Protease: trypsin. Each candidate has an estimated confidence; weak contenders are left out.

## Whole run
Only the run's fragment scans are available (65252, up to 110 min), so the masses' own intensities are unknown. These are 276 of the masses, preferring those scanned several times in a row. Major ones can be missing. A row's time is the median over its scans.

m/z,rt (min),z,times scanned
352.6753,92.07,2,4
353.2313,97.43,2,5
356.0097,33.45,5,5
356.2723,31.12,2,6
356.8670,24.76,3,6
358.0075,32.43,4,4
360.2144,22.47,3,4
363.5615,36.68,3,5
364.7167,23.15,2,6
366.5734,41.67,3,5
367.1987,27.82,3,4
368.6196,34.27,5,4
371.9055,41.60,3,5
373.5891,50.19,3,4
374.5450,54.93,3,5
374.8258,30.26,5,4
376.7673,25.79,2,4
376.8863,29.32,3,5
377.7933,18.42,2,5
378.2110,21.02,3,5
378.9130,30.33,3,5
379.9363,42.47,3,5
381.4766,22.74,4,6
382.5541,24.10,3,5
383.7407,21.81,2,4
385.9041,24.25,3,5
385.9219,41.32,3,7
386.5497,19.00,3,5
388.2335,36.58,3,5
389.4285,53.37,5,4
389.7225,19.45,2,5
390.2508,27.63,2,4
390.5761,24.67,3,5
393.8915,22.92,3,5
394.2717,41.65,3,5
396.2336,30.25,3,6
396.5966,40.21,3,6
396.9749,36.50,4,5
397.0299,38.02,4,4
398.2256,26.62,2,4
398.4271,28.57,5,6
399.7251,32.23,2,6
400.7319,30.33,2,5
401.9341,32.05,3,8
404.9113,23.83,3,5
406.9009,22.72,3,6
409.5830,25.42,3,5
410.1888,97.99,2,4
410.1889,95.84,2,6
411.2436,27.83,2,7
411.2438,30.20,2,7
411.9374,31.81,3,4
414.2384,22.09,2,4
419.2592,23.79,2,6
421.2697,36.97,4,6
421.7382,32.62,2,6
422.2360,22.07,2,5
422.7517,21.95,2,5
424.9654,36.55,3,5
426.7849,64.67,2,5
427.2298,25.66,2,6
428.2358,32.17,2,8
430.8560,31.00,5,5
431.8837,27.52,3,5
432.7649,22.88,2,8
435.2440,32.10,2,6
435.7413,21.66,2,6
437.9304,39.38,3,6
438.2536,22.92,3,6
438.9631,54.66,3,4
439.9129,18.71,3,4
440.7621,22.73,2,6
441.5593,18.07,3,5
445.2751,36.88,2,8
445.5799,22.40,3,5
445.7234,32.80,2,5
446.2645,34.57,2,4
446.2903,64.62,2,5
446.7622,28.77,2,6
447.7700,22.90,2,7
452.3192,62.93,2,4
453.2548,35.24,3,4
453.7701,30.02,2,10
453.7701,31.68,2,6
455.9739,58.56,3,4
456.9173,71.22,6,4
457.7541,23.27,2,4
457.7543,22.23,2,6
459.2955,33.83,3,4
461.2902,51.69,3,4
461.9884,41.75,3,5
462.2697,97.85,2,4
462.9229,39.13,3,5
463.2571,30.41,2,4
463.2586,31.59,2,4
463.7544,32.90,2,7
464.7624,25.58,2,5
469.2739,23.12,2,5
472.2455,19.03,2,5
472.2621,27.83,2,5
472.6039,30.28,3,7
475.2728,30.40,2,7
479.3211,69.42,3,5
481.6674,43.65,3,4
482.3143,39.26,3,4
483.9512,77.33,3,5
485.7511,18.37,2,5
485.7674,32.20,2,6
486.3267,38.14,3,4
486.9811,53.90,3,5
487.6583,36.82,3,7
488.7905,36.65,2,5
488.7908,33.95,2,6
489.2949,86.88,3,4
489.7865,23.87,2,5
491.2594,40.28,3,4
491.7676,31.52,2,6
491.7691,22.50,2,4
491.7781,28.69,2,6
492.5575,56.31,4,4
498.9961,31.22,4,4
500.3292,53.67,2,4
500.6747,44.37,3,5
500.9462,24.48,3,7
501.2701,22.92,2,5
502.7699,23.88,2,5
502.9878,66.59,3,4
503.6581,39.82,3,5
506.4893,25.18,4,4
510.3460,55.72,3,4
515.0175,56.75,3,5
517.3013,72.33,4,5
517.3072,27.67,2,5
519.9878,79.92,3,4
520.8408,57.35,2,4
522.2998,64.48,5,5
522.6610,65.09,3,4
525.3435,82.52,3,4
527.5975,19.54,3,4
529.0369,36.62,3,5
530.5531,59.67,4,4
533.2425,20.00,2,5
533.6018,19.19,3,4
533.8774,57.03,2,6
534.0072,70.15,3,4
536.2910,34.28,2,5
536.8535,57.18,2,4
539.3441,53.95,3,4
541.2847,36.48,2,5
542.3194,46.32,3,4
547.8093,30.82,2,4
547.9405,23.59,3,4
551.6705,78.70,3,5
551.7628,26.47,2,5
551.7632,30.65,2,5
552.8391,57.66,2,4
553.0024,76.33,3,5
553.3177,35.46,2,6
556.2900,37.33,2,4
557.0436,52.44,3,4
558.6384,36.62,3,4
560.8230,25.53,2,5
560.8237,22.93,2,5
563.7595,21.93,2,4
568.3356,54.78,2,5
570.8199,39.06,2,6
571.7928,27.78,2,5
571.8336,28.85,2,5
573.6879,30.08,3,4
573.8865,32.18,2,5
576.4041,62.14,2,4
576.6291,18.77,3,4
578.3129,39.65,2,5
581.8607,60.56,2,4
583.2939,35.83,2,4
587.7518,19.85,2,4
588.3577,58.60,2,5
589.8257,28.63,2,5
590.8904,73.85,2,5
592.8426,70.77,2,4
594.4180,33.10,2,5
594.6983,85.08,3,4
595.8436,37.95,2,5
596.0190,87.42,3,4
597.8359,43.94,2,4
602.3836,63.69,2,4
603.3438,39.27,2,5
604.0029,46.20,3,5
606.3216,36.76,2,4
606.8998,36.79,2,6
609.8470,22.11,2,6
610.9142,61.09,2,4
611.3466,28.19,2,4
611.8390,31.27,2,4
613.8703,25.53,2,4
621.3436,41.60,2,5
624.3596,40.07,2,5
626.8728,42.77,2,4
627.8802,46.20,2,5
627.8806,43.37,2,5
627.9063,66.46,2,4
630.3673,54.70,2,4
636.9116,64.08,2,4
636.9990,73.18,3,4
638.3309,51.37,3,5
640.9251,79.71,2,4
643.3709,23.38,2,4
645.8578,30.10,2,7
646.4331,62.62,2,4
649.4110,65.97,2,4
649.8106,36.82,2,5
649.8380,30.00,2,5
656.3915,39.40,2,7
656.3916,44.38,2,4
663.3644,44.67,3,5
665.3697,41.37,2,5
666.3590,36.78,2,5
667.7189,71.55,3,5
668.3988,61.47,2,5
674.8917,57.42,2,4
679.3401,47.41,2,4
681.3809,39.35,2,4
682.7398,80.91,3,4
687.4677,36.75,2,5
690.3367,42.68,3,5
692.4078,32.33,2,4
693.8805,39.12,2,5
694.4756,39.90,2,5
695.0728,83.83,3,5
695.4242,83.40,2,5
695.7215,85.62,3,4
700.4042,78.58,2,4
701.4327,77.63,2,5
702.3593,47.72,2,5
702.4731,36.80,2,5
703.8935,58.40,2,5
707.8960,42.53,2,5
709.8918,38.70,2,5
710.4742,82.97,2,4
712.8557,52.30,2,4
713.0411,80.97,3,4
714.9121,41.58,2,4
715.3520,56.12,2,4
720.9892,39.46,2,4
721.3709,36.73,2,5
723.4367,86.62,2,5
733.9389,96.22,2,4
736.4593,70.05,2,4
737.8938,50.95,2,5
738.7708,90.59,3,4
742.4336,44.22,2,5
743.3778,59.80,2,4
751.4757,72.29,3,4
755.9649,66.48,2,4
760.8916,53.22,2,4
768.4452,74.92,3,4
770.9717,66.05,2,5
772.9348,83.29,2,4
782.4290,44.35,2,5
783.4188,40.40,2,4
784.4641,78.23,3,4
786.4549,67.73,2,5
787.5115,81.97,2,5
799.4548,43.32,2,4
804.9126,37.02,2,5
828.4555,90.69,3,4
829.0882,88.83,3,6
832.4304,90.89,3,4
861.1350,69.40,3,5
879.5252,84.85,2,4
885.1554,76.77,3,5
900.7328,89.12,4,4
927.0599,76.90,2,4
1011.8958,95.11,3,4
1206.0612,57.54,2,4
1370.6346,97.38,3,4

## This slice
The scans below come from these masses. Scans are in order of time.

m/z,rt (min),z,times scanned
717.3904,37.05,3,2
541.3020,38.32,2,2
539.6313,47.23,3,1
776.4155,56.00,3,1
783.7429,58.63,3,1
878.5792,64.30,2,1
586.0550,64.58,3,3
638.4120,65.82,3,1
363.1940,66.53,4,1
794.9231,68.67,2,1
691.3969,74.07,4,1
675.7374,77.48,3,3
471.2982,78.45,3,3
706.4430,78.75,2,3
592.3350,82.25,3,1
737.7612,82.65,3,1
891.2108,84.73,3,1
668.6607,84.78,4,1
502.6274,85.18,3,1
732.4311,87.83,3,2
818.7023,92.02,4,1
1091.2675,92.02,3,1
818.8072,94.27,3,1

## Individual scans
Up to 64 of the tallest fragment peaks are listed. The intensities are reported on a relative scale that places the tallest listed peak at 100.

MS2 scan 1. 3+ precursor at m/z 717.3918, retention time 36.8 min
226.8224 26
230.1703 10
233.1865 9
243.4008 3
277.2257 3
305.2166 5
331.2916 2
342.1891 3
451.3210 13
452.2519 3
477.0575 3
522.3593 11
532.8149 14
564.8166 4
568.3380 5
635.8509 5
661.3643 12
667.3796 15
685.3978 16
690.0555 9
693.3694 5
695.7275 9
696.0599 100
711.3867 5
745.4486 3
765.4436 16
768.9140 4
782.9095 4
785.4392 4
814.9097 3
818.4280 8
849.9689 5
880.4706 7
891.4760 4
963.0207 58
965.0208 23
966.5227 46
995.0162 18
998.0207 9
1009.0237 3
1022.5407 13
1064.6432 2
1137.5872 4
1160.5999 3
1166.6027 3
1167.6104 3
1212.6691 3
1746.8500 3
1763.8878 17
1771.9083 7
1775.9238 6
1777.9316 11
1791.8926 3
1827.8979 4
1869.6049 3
Fragment matches: 451.32 = y1 +K(+304.21); 522.36 = y2 +A; 765.44 = y4 +NE; 880.47 = y5 +D; 1022.54 = y7 +AA; 1137.59 = y8 +D; 785.44 = y9^2 +K(+304.21); 849.97 = y10^2 +E; 452.25 = b1 +(+304.21)-M(+15.99); 564.82 = b4^2 +EK(+304.21)D; 635.85 = b6^2 +AA; 693.37 = b7^2 +D; 814.91 = b9^2 +NE; 696.06 = parent-64^3; 711.39 = parent-18^3; 305.22 = cleaved tag
Ranking:
  (+304.21)-M(+15.99)EK(+304.21)DAADNEAK(+304.21) - confident, 99%

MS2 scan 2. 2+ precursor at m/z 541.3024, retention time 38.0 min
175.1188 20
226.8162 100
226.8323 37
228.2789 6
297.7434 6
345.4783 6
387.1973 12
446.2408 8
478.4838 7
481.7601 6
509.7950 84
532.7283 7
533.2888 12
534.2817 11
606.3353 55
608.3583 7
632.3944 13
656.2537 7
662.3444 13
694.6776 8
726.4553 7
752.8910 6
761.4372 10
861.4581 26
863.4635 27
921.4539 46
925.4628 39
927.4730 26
Fragment matches: none made
Ranking: unassigned

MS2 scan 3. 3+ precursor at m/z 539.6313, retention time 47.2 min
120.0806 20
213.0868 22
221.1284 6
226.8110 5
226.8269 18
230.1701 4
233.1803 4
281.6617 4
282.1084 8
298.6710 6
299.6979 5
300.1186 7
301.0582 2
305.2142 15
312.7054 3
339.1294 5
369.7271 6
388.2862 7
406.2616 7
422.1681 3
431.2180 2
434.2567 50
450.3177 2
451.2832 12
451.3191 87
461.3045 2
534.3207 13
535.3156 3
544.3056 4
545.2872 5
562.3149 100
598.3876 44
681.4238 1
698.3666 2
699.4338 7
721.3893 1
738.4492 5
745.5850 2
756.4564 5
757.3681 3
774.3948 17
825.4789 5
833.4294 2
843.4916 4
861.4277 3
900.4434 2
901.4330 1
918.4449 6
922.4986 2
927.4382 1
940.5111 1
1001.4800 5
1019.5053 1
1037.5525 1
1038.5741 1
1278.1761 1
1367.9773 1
Fragment matches: 451.32 = y1 +K(+304.21); 598.39 = y2 +F; 299.70 = y2^2; 699.43 = y3 +T; 756.46 = y4 +G; 843.49 = y5 +S; 434.26 = b1 +(+304.21)-E; 562.31 = b2 +Q; 774.39 = b4 +PD; 861.43 = b5 +S; 918.44 = b6 +G; 681.42 = y3-18; 738.45 = y4-18; 369.73 = y4-18^2; 825.48 = y5-18; 940.51 = y6-18; 1037.55 = y7-18; 544.31 = b2-18; 545.29 = b2-17; 757.37 = b4-17; 900.44 = b6-18; 1001.48 = b7-18; 406.26 = a1; 534.32 = a2; 833.43 = a5; 213.09 = int(PD); 282.11 = int(PDS-18); 300.12 = int(PDS); 120.08 = immonium F; 305.21 = cleaved tag
Ranking:
  (+304.21)-EQPDSGTFK(+304.21) - confident, 99%

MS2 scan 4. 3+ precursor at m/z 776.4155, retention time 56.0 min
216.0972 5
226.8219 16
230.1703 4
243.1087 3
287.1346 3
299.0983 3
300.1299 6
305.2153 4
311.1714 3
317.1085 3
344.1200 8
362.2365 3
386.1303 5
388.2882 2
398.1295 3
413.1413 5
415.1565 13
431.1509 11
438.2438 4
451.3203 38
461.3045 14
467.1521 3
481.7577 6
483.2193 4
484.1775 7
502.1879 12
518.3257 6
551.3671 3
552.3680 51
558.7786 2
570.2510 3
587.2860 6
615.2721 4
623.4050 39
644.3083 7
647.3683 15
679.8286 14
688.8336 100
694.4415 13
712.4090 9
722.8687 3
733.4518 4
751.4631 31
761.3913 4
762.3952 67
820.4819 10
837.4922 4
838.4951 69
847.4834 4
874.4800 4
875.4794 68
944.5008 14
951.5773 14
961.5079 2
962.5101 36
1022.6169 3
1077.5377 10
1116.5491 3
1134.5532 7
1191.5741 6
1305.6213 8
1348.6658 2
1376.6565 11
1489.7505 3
Fragment matches: 451.32 = y1 +K(+304.21); 552.37 = y2 +T; 623.41 = y3 +A; 694.44 = y4 +A; 751.46 = y5 +G; 838.50 = y6 +S; 951.58 = y7 +I; 1022.62 = y8 +A; 362.24 = b1 +(+304.21)-G; 461.30 = b2 +V; 518.33 = b3 +G; 647.37 = b4 +E; 762.40 = b5 +D; 875.48 = b6 +I; 962.51 = b7 +S; 1077.54 = b8 +D; 1134.55 = b9 +G; 1191.57 = b10 +G; 1305.62 = b11 +N; 1376.66 = b12 +A; 1489.75 = b13 +I; 733.45 = y5-18; 820.48 = y6-18; 944.50 = b7-18; 1116.55 = b9-18; 847.48 = a6; 1348.67 = a12; 216.10 = int(SGA); 243.11 = int(GNA); 287.13 = int(SGAA); 300.13 = int(GGNA); 317.11 = int(SDGG); 344.12 = int(DGGN); 305.22 = cleaved tag
Ranking:
  (+304.21)-GVGEDISDGGNAISGAATK(+304.21) - confident, 99%

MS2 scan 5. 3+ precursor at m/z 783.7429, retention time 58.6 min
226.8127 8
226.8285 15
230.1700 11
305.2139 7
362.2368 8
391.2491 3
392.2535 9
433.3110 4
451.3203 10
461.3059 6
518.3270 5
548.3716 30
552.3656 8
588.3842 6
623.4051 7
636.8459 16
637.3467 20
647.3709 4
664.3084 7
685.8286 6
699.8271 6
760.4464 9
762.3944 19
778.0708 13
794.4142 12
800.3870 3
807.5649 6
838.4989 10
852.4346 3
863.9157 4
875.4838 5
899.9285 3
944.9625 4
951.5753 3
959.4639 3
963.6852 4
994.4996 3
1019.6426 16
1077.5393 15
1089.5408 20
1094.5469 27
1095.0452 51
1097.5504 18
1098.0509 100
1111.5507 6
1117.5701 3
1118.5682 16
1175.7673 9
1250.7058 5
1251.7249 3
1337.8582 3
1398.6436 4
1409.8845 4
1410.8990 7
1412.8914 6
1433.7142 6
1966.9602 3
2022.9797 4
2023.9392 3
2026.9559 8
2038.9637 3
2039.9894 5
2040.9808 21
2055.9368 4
Compared with scan 4, this peptide measures about 21.98 Da heavier. Shared peaks include that scan's b4, b5, b6, y1, y2, y3, y6 and y7. Moved by the same mass: that scan's b12 to 1398.64.
Fragment matches: 451.32 = y1 +K(+304.21); 552.37 = y2 +T; 623.41 = y3 +A; 838.50 = y6 +SGA; 951.58 = y7 +I; 1250.71 = y11; 794.41 = y14^2 +ISD(+21.98); 944.96 = y17^2 +GED; 994.50 = y18^2 +V; 362.24 = b1 +(+304.21)-G; 461.31 = b2 +V; 518.33 = b3 +G; 647.37 = b4 +E; 762.39 = b5 +D; 875.48 = b6 +I; 1398.64 = b12; 433.31 = a2; 778.07 = parent-17^3; 305.21 = cleaved tag
Ranking:
  (+304.21)-GVGEDISDGGNAISGAATK(+304.21) plus a sodium ion in place of a proton (+21.982 Da), site not determined - fairly confident, 90%

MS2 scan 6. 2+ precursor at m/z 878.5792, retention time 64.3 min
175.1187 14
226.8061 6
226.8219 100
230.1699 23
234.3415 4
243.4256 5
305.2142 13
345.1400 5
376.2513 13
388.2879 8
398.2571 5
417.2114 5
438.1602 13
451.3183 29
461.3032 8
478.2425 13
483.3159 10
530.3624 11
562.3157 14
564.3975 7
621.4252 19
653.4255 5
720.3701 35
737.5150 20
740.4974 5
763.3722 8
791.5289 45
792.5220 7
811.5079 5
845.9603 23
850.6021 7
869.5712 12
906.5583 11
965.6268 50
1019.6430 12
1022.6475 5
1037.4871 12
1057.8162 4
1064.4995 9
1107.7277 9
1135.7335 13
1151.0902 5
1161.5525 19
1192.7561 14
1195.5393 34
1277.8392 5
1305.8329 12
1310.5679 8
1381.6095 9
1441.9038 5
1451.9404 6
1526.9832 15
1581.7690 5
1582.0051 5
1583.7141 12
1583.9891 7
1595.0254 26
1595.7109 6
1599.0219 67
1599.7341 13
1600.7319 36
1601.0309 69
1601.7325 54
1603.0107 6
Fragment matches: 451.32 = y1 +K(+304.21); 564.40 = y2 +I; 621.43 = y3 +G; 791.53 = y5 +GL; 906.56 = y6 +D; 1019.64 = y7 +I; 737.52 = b1 +(+304.21)-K(+304.21); 850.60 = b2 +I; 965.63 = b3 +D; 1022.65 = b4 +G; 1135.73 = b5 +L; 1192.76 = b6 +G; 1305.83 = b7 +I; 653.43 = b7^2; 1277.84 = a7; 869.57 = parent-18^2; 305.21 = cleaved tag
Ranking:
  (+304.21)-K(+304.21)IDGLGIK(+304.21) - confident, 99%
Another precursor seems to contribute: (+304.21)-AADMTGADIEAMTR, charge 2, m/z 878.93; its peaks: 175.12 = y1; 478.24 = y4; 562.32 = b3; 720.37 = y6; 1037.49 = b8; 1064.50 = y10; 1195.54 = y11; 1310.57 = y12; 1381.61 = y13

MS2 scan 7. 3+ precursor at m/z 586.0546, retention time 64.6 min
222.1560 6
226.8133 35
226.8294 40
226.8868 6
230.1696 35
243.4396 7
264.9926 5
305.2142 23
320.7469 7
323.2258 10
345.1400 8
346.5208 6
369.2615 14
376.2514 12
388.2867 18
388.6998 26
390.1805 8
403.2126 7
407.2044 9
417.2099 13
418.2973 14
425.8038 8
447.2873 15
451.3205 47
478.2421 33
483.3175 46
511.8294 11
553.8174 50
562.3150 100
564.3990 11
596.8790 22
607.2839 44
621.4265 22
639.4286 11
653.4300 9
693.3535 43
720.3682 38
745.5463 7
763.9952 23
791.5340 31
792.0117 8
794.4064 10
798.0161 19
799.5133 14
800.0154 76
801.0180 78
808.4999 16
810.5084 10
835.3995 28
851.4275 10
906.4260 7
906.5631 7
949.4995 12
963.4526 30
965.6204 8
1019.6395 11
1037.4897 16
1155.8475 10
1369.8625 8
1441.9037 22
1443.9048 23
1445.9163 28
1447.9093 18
Same neutral mass as scan 6, at another charge and at about the same time. Recurring here: that scan's b3, b7^2, y1, y2, y3, y5, y6 and y7.
Fragment matches: 451.32 = y1 +K(+304.21); 564.40 = y2 +I; 621.43 = y3 +G; 791.53 = y5 +GL; 906.56 = y6 +D; 1019.64 = y7 +I; 369.26 = b1^2 +(+304.21)-K(+304.21); 425.80 = b2^2 +I; 965.62 = b3 +D; 483.32 = b3^2; 511.83 = b4^2 +G; 596.88 = b6^2 +LG; 653.43 = b7^2 +I; 305.21 = cleaved tag
Ranking:
  (+304.21)-K(+304.21)IDGLGIK(+304.21) - confident, 99%
Another precursor seems to contribute: (+304.21)-AADMTGADIEAMTR, charge 3, m/z 586.29; its peaks: 407.20 = y3; 447.29 = b2; 478.24 = y4; 562.32 = b3; 607.28 = y5; 693.35 = b4; 720.37 = y6; 794.41 = b5; 835.40 = y7; 851.43 = b6; 963.45 = y9; 1037.49 = b8

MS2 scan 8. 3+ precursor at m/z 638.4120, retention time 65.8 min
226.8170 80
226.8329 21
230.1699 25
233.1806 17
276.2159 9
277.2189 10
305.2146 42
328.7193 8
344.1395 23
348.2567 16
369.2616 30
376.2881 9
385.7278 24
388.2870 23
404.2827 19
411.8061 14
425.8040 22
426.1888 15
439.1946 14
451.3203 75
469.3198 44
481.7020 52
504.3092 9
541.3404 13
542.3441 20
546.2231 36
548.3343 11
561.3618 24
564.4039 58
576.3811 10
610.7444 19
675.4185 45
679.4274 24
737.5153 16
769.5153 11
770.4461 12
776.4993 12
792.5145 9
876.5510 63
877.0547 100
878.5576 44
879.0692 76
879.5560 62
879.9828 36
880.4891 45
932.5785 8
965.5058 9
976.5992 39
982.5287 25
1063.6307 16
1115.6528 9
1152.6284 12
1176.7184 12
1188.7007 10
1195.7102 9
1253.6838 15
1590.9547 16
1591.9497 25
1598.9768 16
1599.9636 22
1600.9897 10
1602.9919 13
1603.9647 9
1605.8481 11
Fragment matches: 451.32 = y1 +K(+304.21); 564.40 = y2 +L; 679.43 = y3 +D; 792.51 = y4 +L; 976.60 = y6 +PS; 1063.63 = y7 +S; 1176.72 = y8 +I; 737.52 = b1 +(+304.21)-K(+304.21); 369.26 = b1^2; 425.80 = b2^2 +I; 469.32 = b3^2 +S; 561.36 = b5^2 +PS; 675.42 = b7^2 +LD; 305.21 = cleaved tag
Ranking:
  (+304.21)-K(+304.21)ISPSLDLK(+304.21) - confident, 99%

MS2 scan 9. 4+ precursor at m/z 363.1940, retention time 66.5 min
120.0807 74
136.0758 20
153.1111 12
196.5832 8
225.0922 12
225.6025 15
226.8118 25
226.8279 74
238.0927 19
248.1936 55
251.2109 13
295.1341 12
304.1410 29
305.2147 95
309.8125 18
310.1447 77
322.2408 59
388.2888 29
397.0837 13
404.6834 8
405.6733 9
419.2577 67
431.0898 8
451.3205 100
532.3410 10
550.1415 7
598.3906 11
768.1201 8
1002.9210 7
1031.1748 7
Fragment matches: none made
Ranking: no reliable match

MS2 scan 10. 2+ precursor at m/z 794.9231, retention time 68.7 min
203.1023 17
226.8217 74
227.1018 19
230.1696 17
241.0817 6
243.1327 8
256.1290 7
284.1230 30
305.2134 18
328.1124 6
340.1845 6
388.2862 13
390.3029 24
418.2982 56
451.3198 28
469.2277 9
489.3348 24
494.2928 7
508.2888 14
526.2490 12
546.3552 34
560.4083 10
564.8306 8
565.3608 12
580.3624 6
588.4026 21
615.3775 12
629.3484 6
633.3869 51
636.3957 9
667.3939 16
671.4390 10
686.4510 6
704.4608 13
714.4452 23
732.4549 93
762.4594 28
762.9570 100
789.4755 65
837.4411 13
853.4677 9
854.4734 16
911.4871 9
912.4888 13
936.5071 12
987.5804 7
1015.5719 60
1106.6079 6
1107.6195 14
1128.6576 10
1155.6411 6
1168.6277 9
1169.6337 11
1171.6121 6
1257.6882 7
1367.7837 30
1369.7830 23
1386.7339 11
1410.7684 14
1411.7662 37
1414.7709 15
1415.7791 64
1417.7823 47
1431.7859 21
Fragment matches: 203.10 = y2 +SP; 418.30 = b1 +(+304.21)-L; 546.36 = b2 +Q; 633.39 = b3 +S; 732.45 = b4 +V; 789.48 = b5 +G; 1015.57 = b7 +PE; 1128.66 = b8 +L; 1257.69 = b9 +E; 1386.73 = b10 +E; 615.38 = b3-18; 714.45 = b4-18; 390.30 = a1; 704.46 = a4; 987.58 = a7; 284.12 = int(GPE); 340.18 = int(PEL); 469.23 = int(PELE); 305.21 = cleaved tag
Ranking:
  (+304.21)-LQSVGPELEESP - confident, 99%

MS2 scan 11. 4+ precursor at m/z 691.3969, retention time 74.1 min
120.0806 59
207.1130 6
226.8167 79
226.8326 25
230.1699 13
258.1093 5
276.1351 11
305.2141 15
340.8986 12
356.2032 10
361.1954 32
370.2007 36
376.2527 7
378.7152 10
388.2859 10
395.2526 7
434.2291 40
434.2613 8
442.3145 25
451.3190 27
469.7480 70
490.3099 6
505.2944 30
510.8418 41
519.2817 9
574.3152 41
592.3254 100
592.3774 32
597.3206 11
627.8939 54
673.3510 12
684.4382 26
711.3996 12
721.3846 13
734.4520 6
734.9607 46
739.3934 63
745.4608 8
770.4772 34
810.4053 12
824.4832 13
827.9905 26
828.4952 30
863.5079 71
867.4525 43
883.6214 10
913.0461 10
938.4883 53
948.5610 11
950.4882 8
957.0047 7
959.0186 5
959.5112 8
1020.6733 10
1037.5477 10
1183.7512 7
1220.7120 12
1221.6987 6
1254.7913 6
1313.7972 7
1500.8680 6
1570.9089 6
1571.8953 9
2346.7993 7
Fragment matches: 451.32 = y1 +K(+304.21); 883.62 = y2 +K(+304.21); 442.31 = y2^2; 1020.67 = y3 +H; 510.84 = y3^2; 340.90 = y3^3; 1183.75 = y4 +Y; 592.38 = y4^2; 395.25 = y4^3; 1254.79 = y5 +A; 627.89 = y5^2; 684.44 = y6^2 +L; 734.96 = y7^2 +T; 490.31 = y7^3; 770.48 = y8^2 +A; 827.99 = y9^2 +D; 863.51 = y10^2 +A; 913.05 = y11^2 +V; 948.56 = y12^2 +A; 376.25 = b1 +(+304.21)-A; 505.29 = b2 +E; 592.33 = b3 +S; 739.39 = b4 +F; 867.45 = b5 +Q; 938.49 = b6 +A; 1037.55 = b7 +V; 574.32 = b3-18; 721.38 = b4-18; 711.40 = a4; 258.11 = int(ADA); 276.14 = int(FQ); 120.08 = immonium F; 305.21 = cleaved tag; 828.50 = y9^2 13C
Ranking:
  (+304.21)-AESFQAVADATLAYHK(+304.21)K(+304.21) - confident, 99%

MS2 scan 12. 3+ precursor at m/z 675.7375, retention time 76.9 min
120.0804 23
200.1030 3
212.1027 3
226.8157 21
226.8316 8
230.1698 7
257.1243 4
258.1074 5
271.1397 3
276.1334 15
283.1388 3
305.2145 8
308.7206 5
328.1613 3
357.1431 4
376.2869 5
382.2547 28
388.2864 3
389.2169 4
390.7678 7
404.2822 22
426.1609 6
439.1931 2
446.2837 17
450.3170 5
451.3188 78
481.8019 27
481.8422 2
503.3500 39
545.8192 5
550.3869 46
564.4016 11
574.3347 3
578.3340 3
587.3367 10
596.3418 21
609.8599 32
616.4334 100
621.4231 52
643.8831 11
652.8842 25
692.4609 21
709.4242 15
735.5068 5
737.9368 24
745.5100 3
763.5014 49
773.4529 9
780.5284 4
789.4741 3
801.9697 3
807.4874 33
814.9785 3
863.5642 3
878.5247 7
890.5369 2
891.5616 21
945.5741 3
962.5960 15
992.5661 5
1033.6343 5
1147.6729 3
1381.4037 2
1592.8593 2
Fragment matches: 451.32 = y1 +K(+304.21); 550.39 = y2 +V; 621.42 = y3 +A; 692.46 = y4 +A; 807.49 = y5 +N(+0.98); 878.52 = y6 +A; 992.57 = y7 +N; 404.28 = b1 +(+304.21)-V; 503.35 = b2 +V; 616.43 = b3 +L; 763.50 = b4 +F; 891.56 = b5 +Q; 962.60 = b6 +A; 1033.63 = b7 +A; 1147.67 = b8 +N; 945.57 = b6-17; 376.29 = a1; 735.51 = a4; 863.56 = a5; 200.10 = int(QA); 257.12 = int(AAN); 258.11 = int(AN(+0.98)A); 271.14 = int(QAA); 276.13 = int(FQ); 328.16 = int(AANA); 389.22 = int(LFQ); 120.08 = immonium F; 305.21 = cleaved tag
Ranking:
  (+304.21)-VVLFQAANAN(+0.98)AAVK(+304.21) - confident, 99%

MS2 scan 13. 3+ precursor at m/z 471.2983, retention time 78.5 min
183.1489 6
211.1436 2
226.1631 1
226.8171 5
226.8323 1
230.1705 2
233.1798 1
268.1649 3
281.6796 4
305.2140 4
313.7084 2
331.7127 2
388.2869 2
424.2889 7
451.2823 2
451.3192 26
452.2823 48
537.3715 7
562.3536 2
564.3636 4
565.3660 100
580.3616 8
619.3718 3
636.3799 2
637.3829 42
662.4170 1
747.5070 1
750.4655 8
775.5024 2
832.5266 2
Fragment matches: 451.32 = y1 +K(+304.21); 226.16 = y1^2; 580.36 = y2 +E; 637.38 = y3 +G; 750.47 = y4 +L; 452.28 = b1 +(+304.21)-F; 565.37 = b2 +L; 662.42 = b3 +P; 775.50 = b4 +L; 832.53 = b5 +G; 562.35 = y2-18; 281.68 = y2-18^2; 619.37 = y3-18; 424.29 = a1; 537.37 = a2; 747.51 = a4; 183.15 = int(LP-28); 211.14 = int(LP); 268.16 = int(PLG); 305.21 = cleaved tag
Ranking:
  (+304.21)-FLPLGEK(+304.21) - confident, 99%

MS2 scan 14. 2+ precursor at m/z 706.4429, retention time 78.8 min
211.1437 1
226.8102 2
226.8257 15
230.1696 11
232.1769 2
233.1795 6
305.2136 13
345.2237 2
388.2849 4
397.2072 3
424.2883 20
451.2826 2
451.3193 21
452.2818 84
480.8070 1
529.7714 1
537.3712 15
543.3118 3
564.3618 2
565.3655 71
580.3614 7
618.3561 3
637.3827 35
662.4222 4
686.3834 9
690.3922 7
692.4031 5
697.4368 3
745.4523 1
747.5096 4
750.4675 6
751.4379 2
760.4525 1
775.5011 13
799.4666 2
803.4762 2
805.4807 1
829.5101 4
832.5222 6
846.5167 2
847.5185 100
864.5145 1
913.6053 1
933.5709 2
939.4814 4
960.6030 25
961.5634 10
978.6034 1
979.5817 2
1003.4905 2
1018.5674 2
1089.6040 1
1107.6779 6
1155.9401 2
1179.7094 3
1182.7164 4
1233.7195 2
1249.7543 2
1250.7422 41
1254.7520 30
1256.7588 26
Same neutral mass as scan 13, at another charge and at about the same time. Recurring here: scan 13's b2, b3, b4, b5, y1, y2, y3 and y4.
Fragment matches: 451.32 = y1 +K(+304.21); 580.36 = y2 +E; 637.38 = y3 +G; 750.47 = y4 +L; 847.52 = y5 +P; 960.60 = y6 +L; 480.81 = y6^2; 452.28 = b1 +(+304.21)-F; 565.37 = b2 +L; 662.42 = b3 +P; 775.50 = b4 +L; 832.52 = b5 +G; 961.56 = b6 +E; 829.51 = y5-18; 424.29 = a1; 537.37 = a2; 747.51 = a4; 933.57 = a6; 697.44 = parent-18^2; 211.14 = int(LP); 397.21 = int(PLGE); 305.21 = cleaved tag
Ranking:
  (+304.21)-FLPLGEK(+304.21) - confident, 99%

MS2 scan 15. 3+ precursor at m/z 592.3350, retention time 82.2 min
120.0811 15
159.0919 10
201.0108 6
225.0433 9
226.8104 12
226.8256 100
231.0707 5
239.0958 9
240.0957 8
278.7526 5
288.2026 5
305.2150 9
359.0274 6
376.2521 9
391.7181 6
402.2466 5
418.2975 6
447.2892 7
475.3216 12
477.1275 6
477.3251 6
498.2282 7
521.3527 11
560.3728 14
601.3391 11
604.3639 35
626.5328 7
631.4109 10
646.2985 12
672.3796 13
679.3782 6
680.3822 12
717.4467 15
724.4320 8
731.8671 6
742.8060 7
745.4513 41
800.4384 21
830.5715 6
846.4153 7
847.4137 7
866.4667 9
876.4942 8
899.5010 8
Fragment matches: 288.20 = y2 +LR; 402.25 = y3 +N; 601.34 = y5 +AQ; 672.38 = y6 +A; 800.44 = y7 +Q; 899.50 = y8 +V; 376.25 = b1 +(+304.21)-A; 447.29 = b2 +A; 560.37 = b3 +L; 631.41 = b4 +A; 745.45 = b5 +N; 876.49 = b6 +M; 305.22 = cleaved tag
Ranking:
  (+304.21)-AALANMVQAAQNLR - confident, 99%

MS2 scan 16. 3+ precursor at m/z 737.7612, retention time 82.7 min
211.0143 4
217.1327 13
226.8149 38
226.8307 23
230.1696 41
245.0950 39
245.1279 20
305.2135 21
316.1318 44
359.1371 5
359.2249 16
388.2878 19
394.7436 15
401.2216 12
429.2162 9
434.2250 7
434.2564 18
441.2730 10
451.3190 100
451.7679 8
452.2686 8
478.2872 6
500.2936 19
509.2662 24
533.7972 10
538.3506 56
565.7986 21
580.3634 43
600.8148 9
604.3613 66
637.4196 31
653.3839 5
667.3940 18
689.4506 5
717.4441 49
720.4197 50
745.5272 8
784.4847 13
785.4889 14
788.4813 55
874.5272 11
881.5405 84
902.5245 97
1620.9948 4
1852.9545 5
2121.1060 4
Fragment matches: 451.32 = y1 +K(+304.21); 538.35 = y2 +S; 637.42 = y3 +V; 784.48 = y4 +F; 881.54 = y5 +P; 441.27 = y5^2; 434.26 = b1 +(+304.21)-E; 604.36 = b3 +VA; 717.44 = b4 +I; 788.48 = b5 +A; 902.52 = b6 +N; 689.45 = a4; 874.53 = a6; 217.13 = int(PF-28); 245.10 = int(PM(+15.99)); 245.13 = int(PF); 316.13 = int(PM(+15.99)A); 359.14 = int(NPM(+15.99)); 429.22 = int(PM(+15.99)AL); 305.21 = cleaved tag
Ranking:
  (+304.21)-EVAIANPM(+15.99)ALPFVSK(+304.21) - confident, 99%

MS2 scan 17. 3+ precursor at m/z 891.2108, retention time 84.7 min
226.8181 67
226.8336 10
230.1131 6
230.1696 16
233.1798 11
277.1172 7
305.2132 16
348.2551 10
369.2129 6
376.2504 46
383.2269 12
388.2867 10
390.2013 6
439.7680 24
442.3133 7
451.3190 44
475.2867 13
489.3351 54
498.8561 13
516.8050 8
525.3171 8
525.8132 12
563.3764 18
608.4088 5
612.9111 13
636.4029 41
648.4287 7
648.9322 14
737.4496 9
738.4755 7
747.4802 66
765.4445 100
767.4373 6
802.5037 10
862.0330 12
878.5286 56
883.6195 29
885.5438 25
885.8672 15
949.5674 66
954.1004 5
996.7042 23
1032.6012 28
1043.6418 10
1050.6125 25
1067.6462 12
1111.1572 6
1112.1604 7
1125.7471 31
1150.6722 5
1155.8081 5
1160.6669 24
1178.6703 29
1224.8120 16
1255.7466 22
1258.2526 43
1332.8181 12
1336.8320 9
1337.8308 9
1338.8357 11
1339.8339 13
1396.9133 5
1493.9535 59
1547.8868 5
Fragment matches: 451.32 = y1 +K(+304.21); 883.62 = y2 +K(+304.21); 442.31 = y2^2; 996.70 = y3 +L; 498.86 = y3^2; 1125.75 = y4 +E; 563.38 = y4^2; 1224.81 = y5 +V; 612.91 = y5^2; 648.43 = y6^2 +A; 1493.95 = y8 +PT; 747.48 = y8^2; 862.03 = y10^2 +TQ; 954.10 = y12^2 +LA; 376.25 = b1 +(+304.21)-A; 489.34 = b2 +L; 636.40 = b3 +F; 765.44 = b4 +E; 878.53 = b5 +L; 949.57 = b6 +A; 1050.61 = b7 +T; 1178.67 = b8 +Q; 1111.16 = b15^2; 738.48 = y8-18^2; 802.50 = y9-18^2; 1032.60 = b7-18; 1160.67 = b8-18; 348.26 = a1; 608.41 = a3; 737.45 = a4; 1150.67 = a8; 230.11 = int(TQ); 277.12 = int(FE); 369.21 = int(PTAV); 390.20 = int(LFE); 305.21 = cleaved tag
Ranking:
  (+304.21)-ALFELATQPTAVELK(+304.21)K(+304.21) - confident, 99%

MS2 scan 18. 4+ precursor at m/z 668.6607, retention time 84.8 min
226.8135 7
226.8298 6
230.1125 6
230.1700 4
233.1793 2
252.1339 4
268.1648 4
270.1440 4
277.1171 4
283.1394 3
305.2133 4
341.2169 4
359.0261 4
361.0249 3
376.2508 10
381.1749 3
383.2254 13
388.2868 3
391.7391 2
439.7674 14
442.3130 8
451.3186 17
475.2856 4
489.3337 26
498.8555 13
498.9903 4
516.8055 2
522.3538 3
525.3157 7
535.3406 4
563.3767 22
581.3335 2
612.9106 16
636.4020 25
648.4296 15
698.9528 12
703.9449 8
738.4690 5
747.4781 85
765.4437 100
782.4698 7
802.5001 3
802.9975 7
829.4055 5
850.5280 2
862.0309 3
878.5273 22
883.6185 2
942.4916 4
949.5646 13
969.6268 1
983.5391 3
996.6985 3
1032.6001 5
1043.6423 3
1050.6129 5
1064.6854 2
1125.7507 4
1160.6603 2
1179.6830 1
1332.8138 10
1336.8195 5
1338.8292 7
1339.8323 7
Same neutral mass as scan 17, at another charge and at about the same time. Recurring here: scan 17's y3, y3^2, y4, y4^2, y5^2, y6^2, y8^2 and y10^2.
Fragment matches: 451.32 = y1 +K(+304.21); 883.62 = y2 +K(+304.21); 442.31 = y2^2; 996.70 = y3 +L; 498.86 = y3^2; 1125.75 = y4 +E; 563.38 = y4^2; 612.91 = y5^2 +V; 648.43 = y6^2 +A; 698.95 = y7^2 +T; 747.48 = y8^2 +P; 862.03 = y10^2 +TQ; 376.25 = b1 +(+304.21)-A; 489.33 = b2 +L; 636.40 = b3 +F; 765.44 = b4 +E; 878.53 = b5 +L; 949.56 = b6 +A; 1050.61 = b7 +T; 738.47 = y8-18^2; 802.50 = y9-18^2; 803.00 = y9-17^2; 1032.60 = b7-18; 1160.66 = b8-18; 850.53 = a5; 230.11 = int(TQ); 252.13 = int(PTA-18); 270.14 = int(PTA); 277.12 = int(FE); 305.21 = cleaved tag
Ranking:
  (+304.21)-ALFELATQPTAVELK(+304.21)K(+304.21) - confident, 99%

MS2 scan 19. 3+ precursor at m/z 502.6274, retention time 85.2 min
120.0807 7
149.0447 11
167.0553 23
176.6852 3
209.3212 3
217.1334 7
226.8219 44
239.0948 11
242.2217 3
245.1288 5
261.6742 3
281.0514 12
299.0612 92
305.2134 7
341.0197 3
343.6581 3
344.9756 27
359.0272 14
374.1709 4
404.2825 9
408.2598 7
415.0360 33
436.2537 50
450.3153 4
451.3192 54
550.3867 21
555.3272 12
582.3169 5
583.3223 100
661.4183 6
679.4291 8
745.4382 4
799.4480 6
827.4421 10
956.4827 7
Fragment matches: 451.32 = y1 +K(+304.21); 550.39 = y2 +V; 679.43 = y3 +E; 436.25 = b1 +(+304.21)-M; 583.32 = b2 +F; 827.44 = b4 +PF; 956.48 = b5 +E; 661.42 = y3-18; 408.26 = a1; 555.33 = a2; 799.45 = a4; 217.13 = int(FP-28); 245.13 = int(FP); 374.17 = int(PFE); 120.08 = immonium F; 305.21 = cleaved tag
Ranking:
  (+304.21)-MFPFEVK(+304.21) - confident, 99%

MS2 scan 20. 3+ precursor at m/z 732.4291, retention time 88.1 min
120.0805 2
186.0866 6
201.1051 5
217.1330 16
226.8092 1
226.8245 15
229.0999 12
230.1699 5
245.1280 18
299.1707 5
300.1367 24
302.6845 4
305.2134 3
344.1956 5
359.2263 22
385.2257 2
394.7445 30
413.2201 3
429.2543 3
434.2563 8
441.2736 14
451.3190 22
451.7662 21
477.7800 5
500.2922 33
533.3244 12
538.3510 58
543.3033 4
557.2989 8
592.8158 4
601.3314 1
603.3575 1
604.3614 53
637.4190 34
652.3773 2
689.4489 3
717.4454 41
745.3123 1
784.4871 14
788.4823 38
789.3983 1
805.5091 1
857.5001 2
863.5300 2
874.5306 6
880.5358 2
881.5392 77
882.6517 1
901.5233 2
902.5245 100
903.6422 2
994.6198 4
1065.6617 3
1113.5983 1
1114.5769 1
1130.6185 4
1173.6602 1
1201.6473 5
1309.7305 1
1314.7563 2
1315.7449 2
Against scan 16, the neutral mass is about 16.00 Da lighter. Recurring here: scan 16's b5, b6, y1, y2, y3, y4, y5 and y5^2.
Fragment matches: 451.32 = y1 +K(+304.21); 538.35 = y2 +S; 637.42 = y3 +V; 784.49 = y4 +F; 881.54 = y5 +P; 441.27 = y5^2; 994.62 = y6 +L; 1065.66 = y7 +A; 434.26 = b1 +(+304.21)-E; 533.32 = b2 +V; 604.36 = b3 +A; 717.45 = b4 +I; 788.48 = b5 +A; 902.52 = b6 +N; 1130.62 = b8 +PM; 1201.65 = b9 +A; 863.53 = y5-18; 1113.60 = b8-17; 689.45 = a4; 874.53 = a6; 1173.66 = a9; 186.09 = int(AN); 201.11 = int(PM-28); 217.13 = int(PF-28); 229.10 = int(PM); 245.13 = int(PF); 299.17 = int(IAN); 300.14 = int(PMA); 344.20 = int(PFV); 413.22 = int(PMAL); 120.08 = immonium F; 305.21 = cleaved tag
Ranking:
  (+304.21)-EVAIANPMALPFVSK(+304.21) - confident, 99%

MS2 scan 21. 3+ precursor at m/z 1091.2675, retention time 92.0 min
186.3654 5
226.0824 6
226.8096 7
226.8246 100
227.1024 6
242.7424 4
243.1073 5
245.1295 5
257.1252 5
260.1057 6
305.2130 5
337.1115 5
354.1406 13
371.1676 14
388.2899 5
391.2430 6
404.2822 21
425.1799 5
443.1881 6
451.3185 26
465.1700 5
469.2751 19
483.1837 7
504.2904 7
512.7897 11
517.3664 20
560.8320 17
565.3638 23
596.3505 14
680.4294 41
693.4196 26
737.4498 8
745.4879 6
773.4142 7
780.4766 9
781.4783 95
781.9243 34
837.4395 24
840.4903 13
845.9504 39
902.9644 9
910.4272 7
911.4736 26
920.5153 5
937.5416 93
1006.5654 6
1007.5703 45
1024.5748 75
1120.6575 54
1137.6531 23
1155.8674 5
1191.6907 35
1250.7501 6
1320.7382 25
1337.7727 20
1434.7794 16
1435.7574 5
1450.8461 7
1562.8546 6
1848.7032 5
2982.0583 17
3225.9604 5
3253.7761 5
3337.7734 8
Fragment matches: 451.32 = y1 +K(+304.21); 565.36 = y2 +N; 693.42 = y3 +Q; 840.49 = y4 +F; 937.54 = y5 +P; 469.28 = y5^2; 1024.57 = y6 +S; 512.79 = y6^2; 1137.65 = y7 +L; 1250.75 = y8 +L; 1337.77 = y9 +S; 1450.85 = y10 +I; 404.28 = b1 +(+304.21)-V; 517.37 = b2 +L; 680.43 = b3 +Y; 781.48 = b4 +T; 1007.57 = b6 +PE; 1120.66 = b7 +I; 1191.69 = b8 +A; 1320.74 = b9 +E; 1434.78 = b10 +N; 920.52 = y5-17; 1006.57 = y6-18; 227.10 = int(PE); 243.11 = int(NQ); 245.13 = int(MI); 257.13 = int(QQ); 260.11 = int(QM); 371.17 = int(NQQ); 443.19 = int(AENQ); 305.21 = cleaved tag
Ranking:
  (+304.21)-VLYTPEIAENQQMISLLSPFQNK(+304.21) - confident, 99%

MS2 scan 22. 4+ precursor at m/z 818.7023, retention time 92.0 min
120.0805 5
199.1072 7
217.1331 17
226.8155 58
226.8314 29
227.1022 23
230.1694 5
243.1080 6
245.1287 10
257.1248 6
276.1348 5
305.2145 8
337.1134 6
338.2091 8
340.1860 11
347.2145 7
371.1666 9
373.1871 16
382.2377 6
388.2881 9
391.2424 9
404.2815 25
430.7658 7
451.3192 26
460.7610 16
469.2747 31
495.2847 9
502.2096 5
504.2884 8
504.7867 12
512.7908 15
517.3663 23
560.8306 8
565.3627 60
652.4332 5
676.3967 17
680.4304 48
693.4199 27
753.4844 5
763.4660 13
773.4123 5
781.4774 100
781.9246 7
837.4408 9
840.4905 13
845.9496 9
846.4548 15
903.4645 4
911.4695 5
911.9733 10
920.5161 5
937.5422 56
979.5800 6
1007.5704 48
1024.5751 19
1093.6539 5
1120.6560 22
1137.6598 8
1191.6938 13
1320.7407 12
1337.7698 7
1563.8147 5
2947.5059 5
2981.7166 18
Same neutral mass as scan 21, at another charge and at about the same time. Shared peaks include that scan's y3, y4, y5, y5^2, y6, y6^2, y7 and y9.
Fragment matches: 451.32 = y1 +K(+304.21); 565.36 = y2 +N; 693.42 = y3 +Q; 347.21 = y3^2; 840.49 = y4 +F; 937.54 = y5 +P; 469.27 = y5^2; 1024.58 = y6 +S; 512.79 = y6^2; 1137.66 = y7 +L; 1337.77 = y9 +SL; 404.28 = b1 +(+304.21)-V; 517.37 = b2 +L; 680.43 = b3 +Y; 781.48 = b4 +T; 1007.57 = b6 +PE; 1120.66 = b7 +I; 1191.69 = b8 +A; 1320.74 = b9 +E; 676.40 = y3-17; 920.52 = y5-17; 460.76 = y5-17^2; 763.47 = b4-18; 652.43 = a3; 753.48 = a4; 979.58 = a6; 199.11 = int(TP); 217.13 = int(PF-28); 227.10 = int(PE); 243.11 = int(NQ); 245.13 = int(PF); 257.12 = int(QQ); 276.13 = int(FQ); 340.19 = int(PEI); 371.17 = int(NQQ); 373.19 = int(QMI); 502.21 = int(NQQM); 120.08 = immonium F; 305.21 = cleaved tag
Ranking:
  (+304.21)-VLYTPEIAENQQMISLLSPFQNK(+304.21) - confident, 99%

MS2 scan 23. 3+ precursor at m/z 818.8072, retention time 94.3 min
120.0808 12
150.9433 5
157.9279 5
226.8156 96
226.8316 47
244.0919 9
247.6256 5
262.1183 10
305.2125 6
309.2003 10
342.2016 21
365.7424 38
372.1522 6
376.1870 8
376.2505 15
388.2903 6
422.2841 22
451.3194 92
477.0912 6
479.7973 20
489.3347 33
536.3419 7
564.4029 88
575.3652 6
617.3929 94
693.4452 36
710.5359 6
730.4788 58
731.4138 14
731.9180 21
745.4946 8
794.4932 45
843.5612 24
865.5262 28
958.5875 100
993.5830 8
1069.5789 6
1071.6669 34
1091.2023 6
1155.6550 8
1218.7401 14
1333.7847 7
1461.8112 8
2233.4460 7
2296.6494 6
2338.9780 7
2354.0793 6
Fragment matches: 451.32 = y1 +K(+304.21); 564.40 = y2 +L; 693.45 = y3 +E; 794.49 = y4 +T; 865.53 = y5 +A; 993.58 = y6 +Q; 376.25 = b1 +(+304.21)-A; 489.33 = b2 +L; 617.39 = b3 +Q; 730.48 = b4 +I; 843.56 = b5 +L; 958.59 = b6 +D; 1071.67 = b7 +L; 1218.74 = b8 +F; 1461.81 = b10 +NE; 244.09 = int(NE); 262.12 = int(FN); 342.20 = int(ILD); 372.15 = int(NEQ); 376.19 = int(DLF); 120.08 = immonium F; 305.21 = cleaved tag
Ranking:
  (+304.21)-ALQILDLFNEQATELK(+304.21) - confident, 99%

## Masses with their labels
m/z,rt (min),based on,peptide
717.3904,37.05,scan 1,(+304.21)-M(+15.99)EK(+304.21)DAADNEAK(+304.21)
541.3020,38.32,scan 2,unassigned
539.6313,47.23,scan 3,(+304.21)-EQPDSGTFK(+304.21)
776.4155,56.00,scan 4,(+304.21)-GVGEDISDGGNAISGAATK(+304.21)
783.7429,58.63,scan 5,(+304.21)-GVGEDISDGGNAISGAATK(+304.21) + a sodium ion in place of a proton (+21.982 Da) (site open)
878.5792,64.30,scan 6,(+304.21)-K(+304.21)IDGLGIK(+304.21)
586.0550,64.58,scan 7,(+304.21)-K(+304.21)IDGLGIK(+304.21)
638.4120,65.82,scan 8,(+304.21)-K(+304.21)ISPSLDLK(+304.21)
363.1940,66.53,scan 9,unassigned
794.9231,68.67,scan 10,(+304.21)-LQSVGPELEESP
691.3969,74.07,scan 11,(+304.21)-AESFQAVADATLAYHK(+304.21)K(+304.21)
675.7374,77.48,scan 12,(+304.21)-VVLFQAANAN(+0.98)AAVK(+304.21)
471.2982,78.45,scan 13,(+304.21)-FLPLGEK(+304.21)
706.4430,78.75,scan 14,(+304.21)-FLPLGEK(+304.21)
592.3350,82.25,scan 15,(+304.21)-AALANMVQAAQNLR
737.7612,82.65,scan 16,(+304.21)-EVAIANPM(+15.99)ALPFVSK(+304.21)
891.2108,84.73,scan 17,(+304.21)-ALFELATQPTAVELK(+304.21)K(+304.21)
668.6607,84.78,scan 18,(+304.21)-ALFELATQPTAVELK(+304.21)K(+304.21)
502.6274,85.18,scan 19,(+304.21)-MFPFEVK(+304.21)
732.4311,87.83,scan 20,(+304.21)-EVAIANPMALPFVSK(+304.21)
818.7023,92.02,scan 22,(+304.21)-VLYTPEIAENQQMISLLSPFQNK(+304.21)
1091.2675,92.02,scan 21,(+304.21)-VLYTPEIAENQQMISLLSPFQNK(+304.21)
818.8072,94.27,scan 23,(+304.21)-ALQILDLFNEQATELK(+304.21)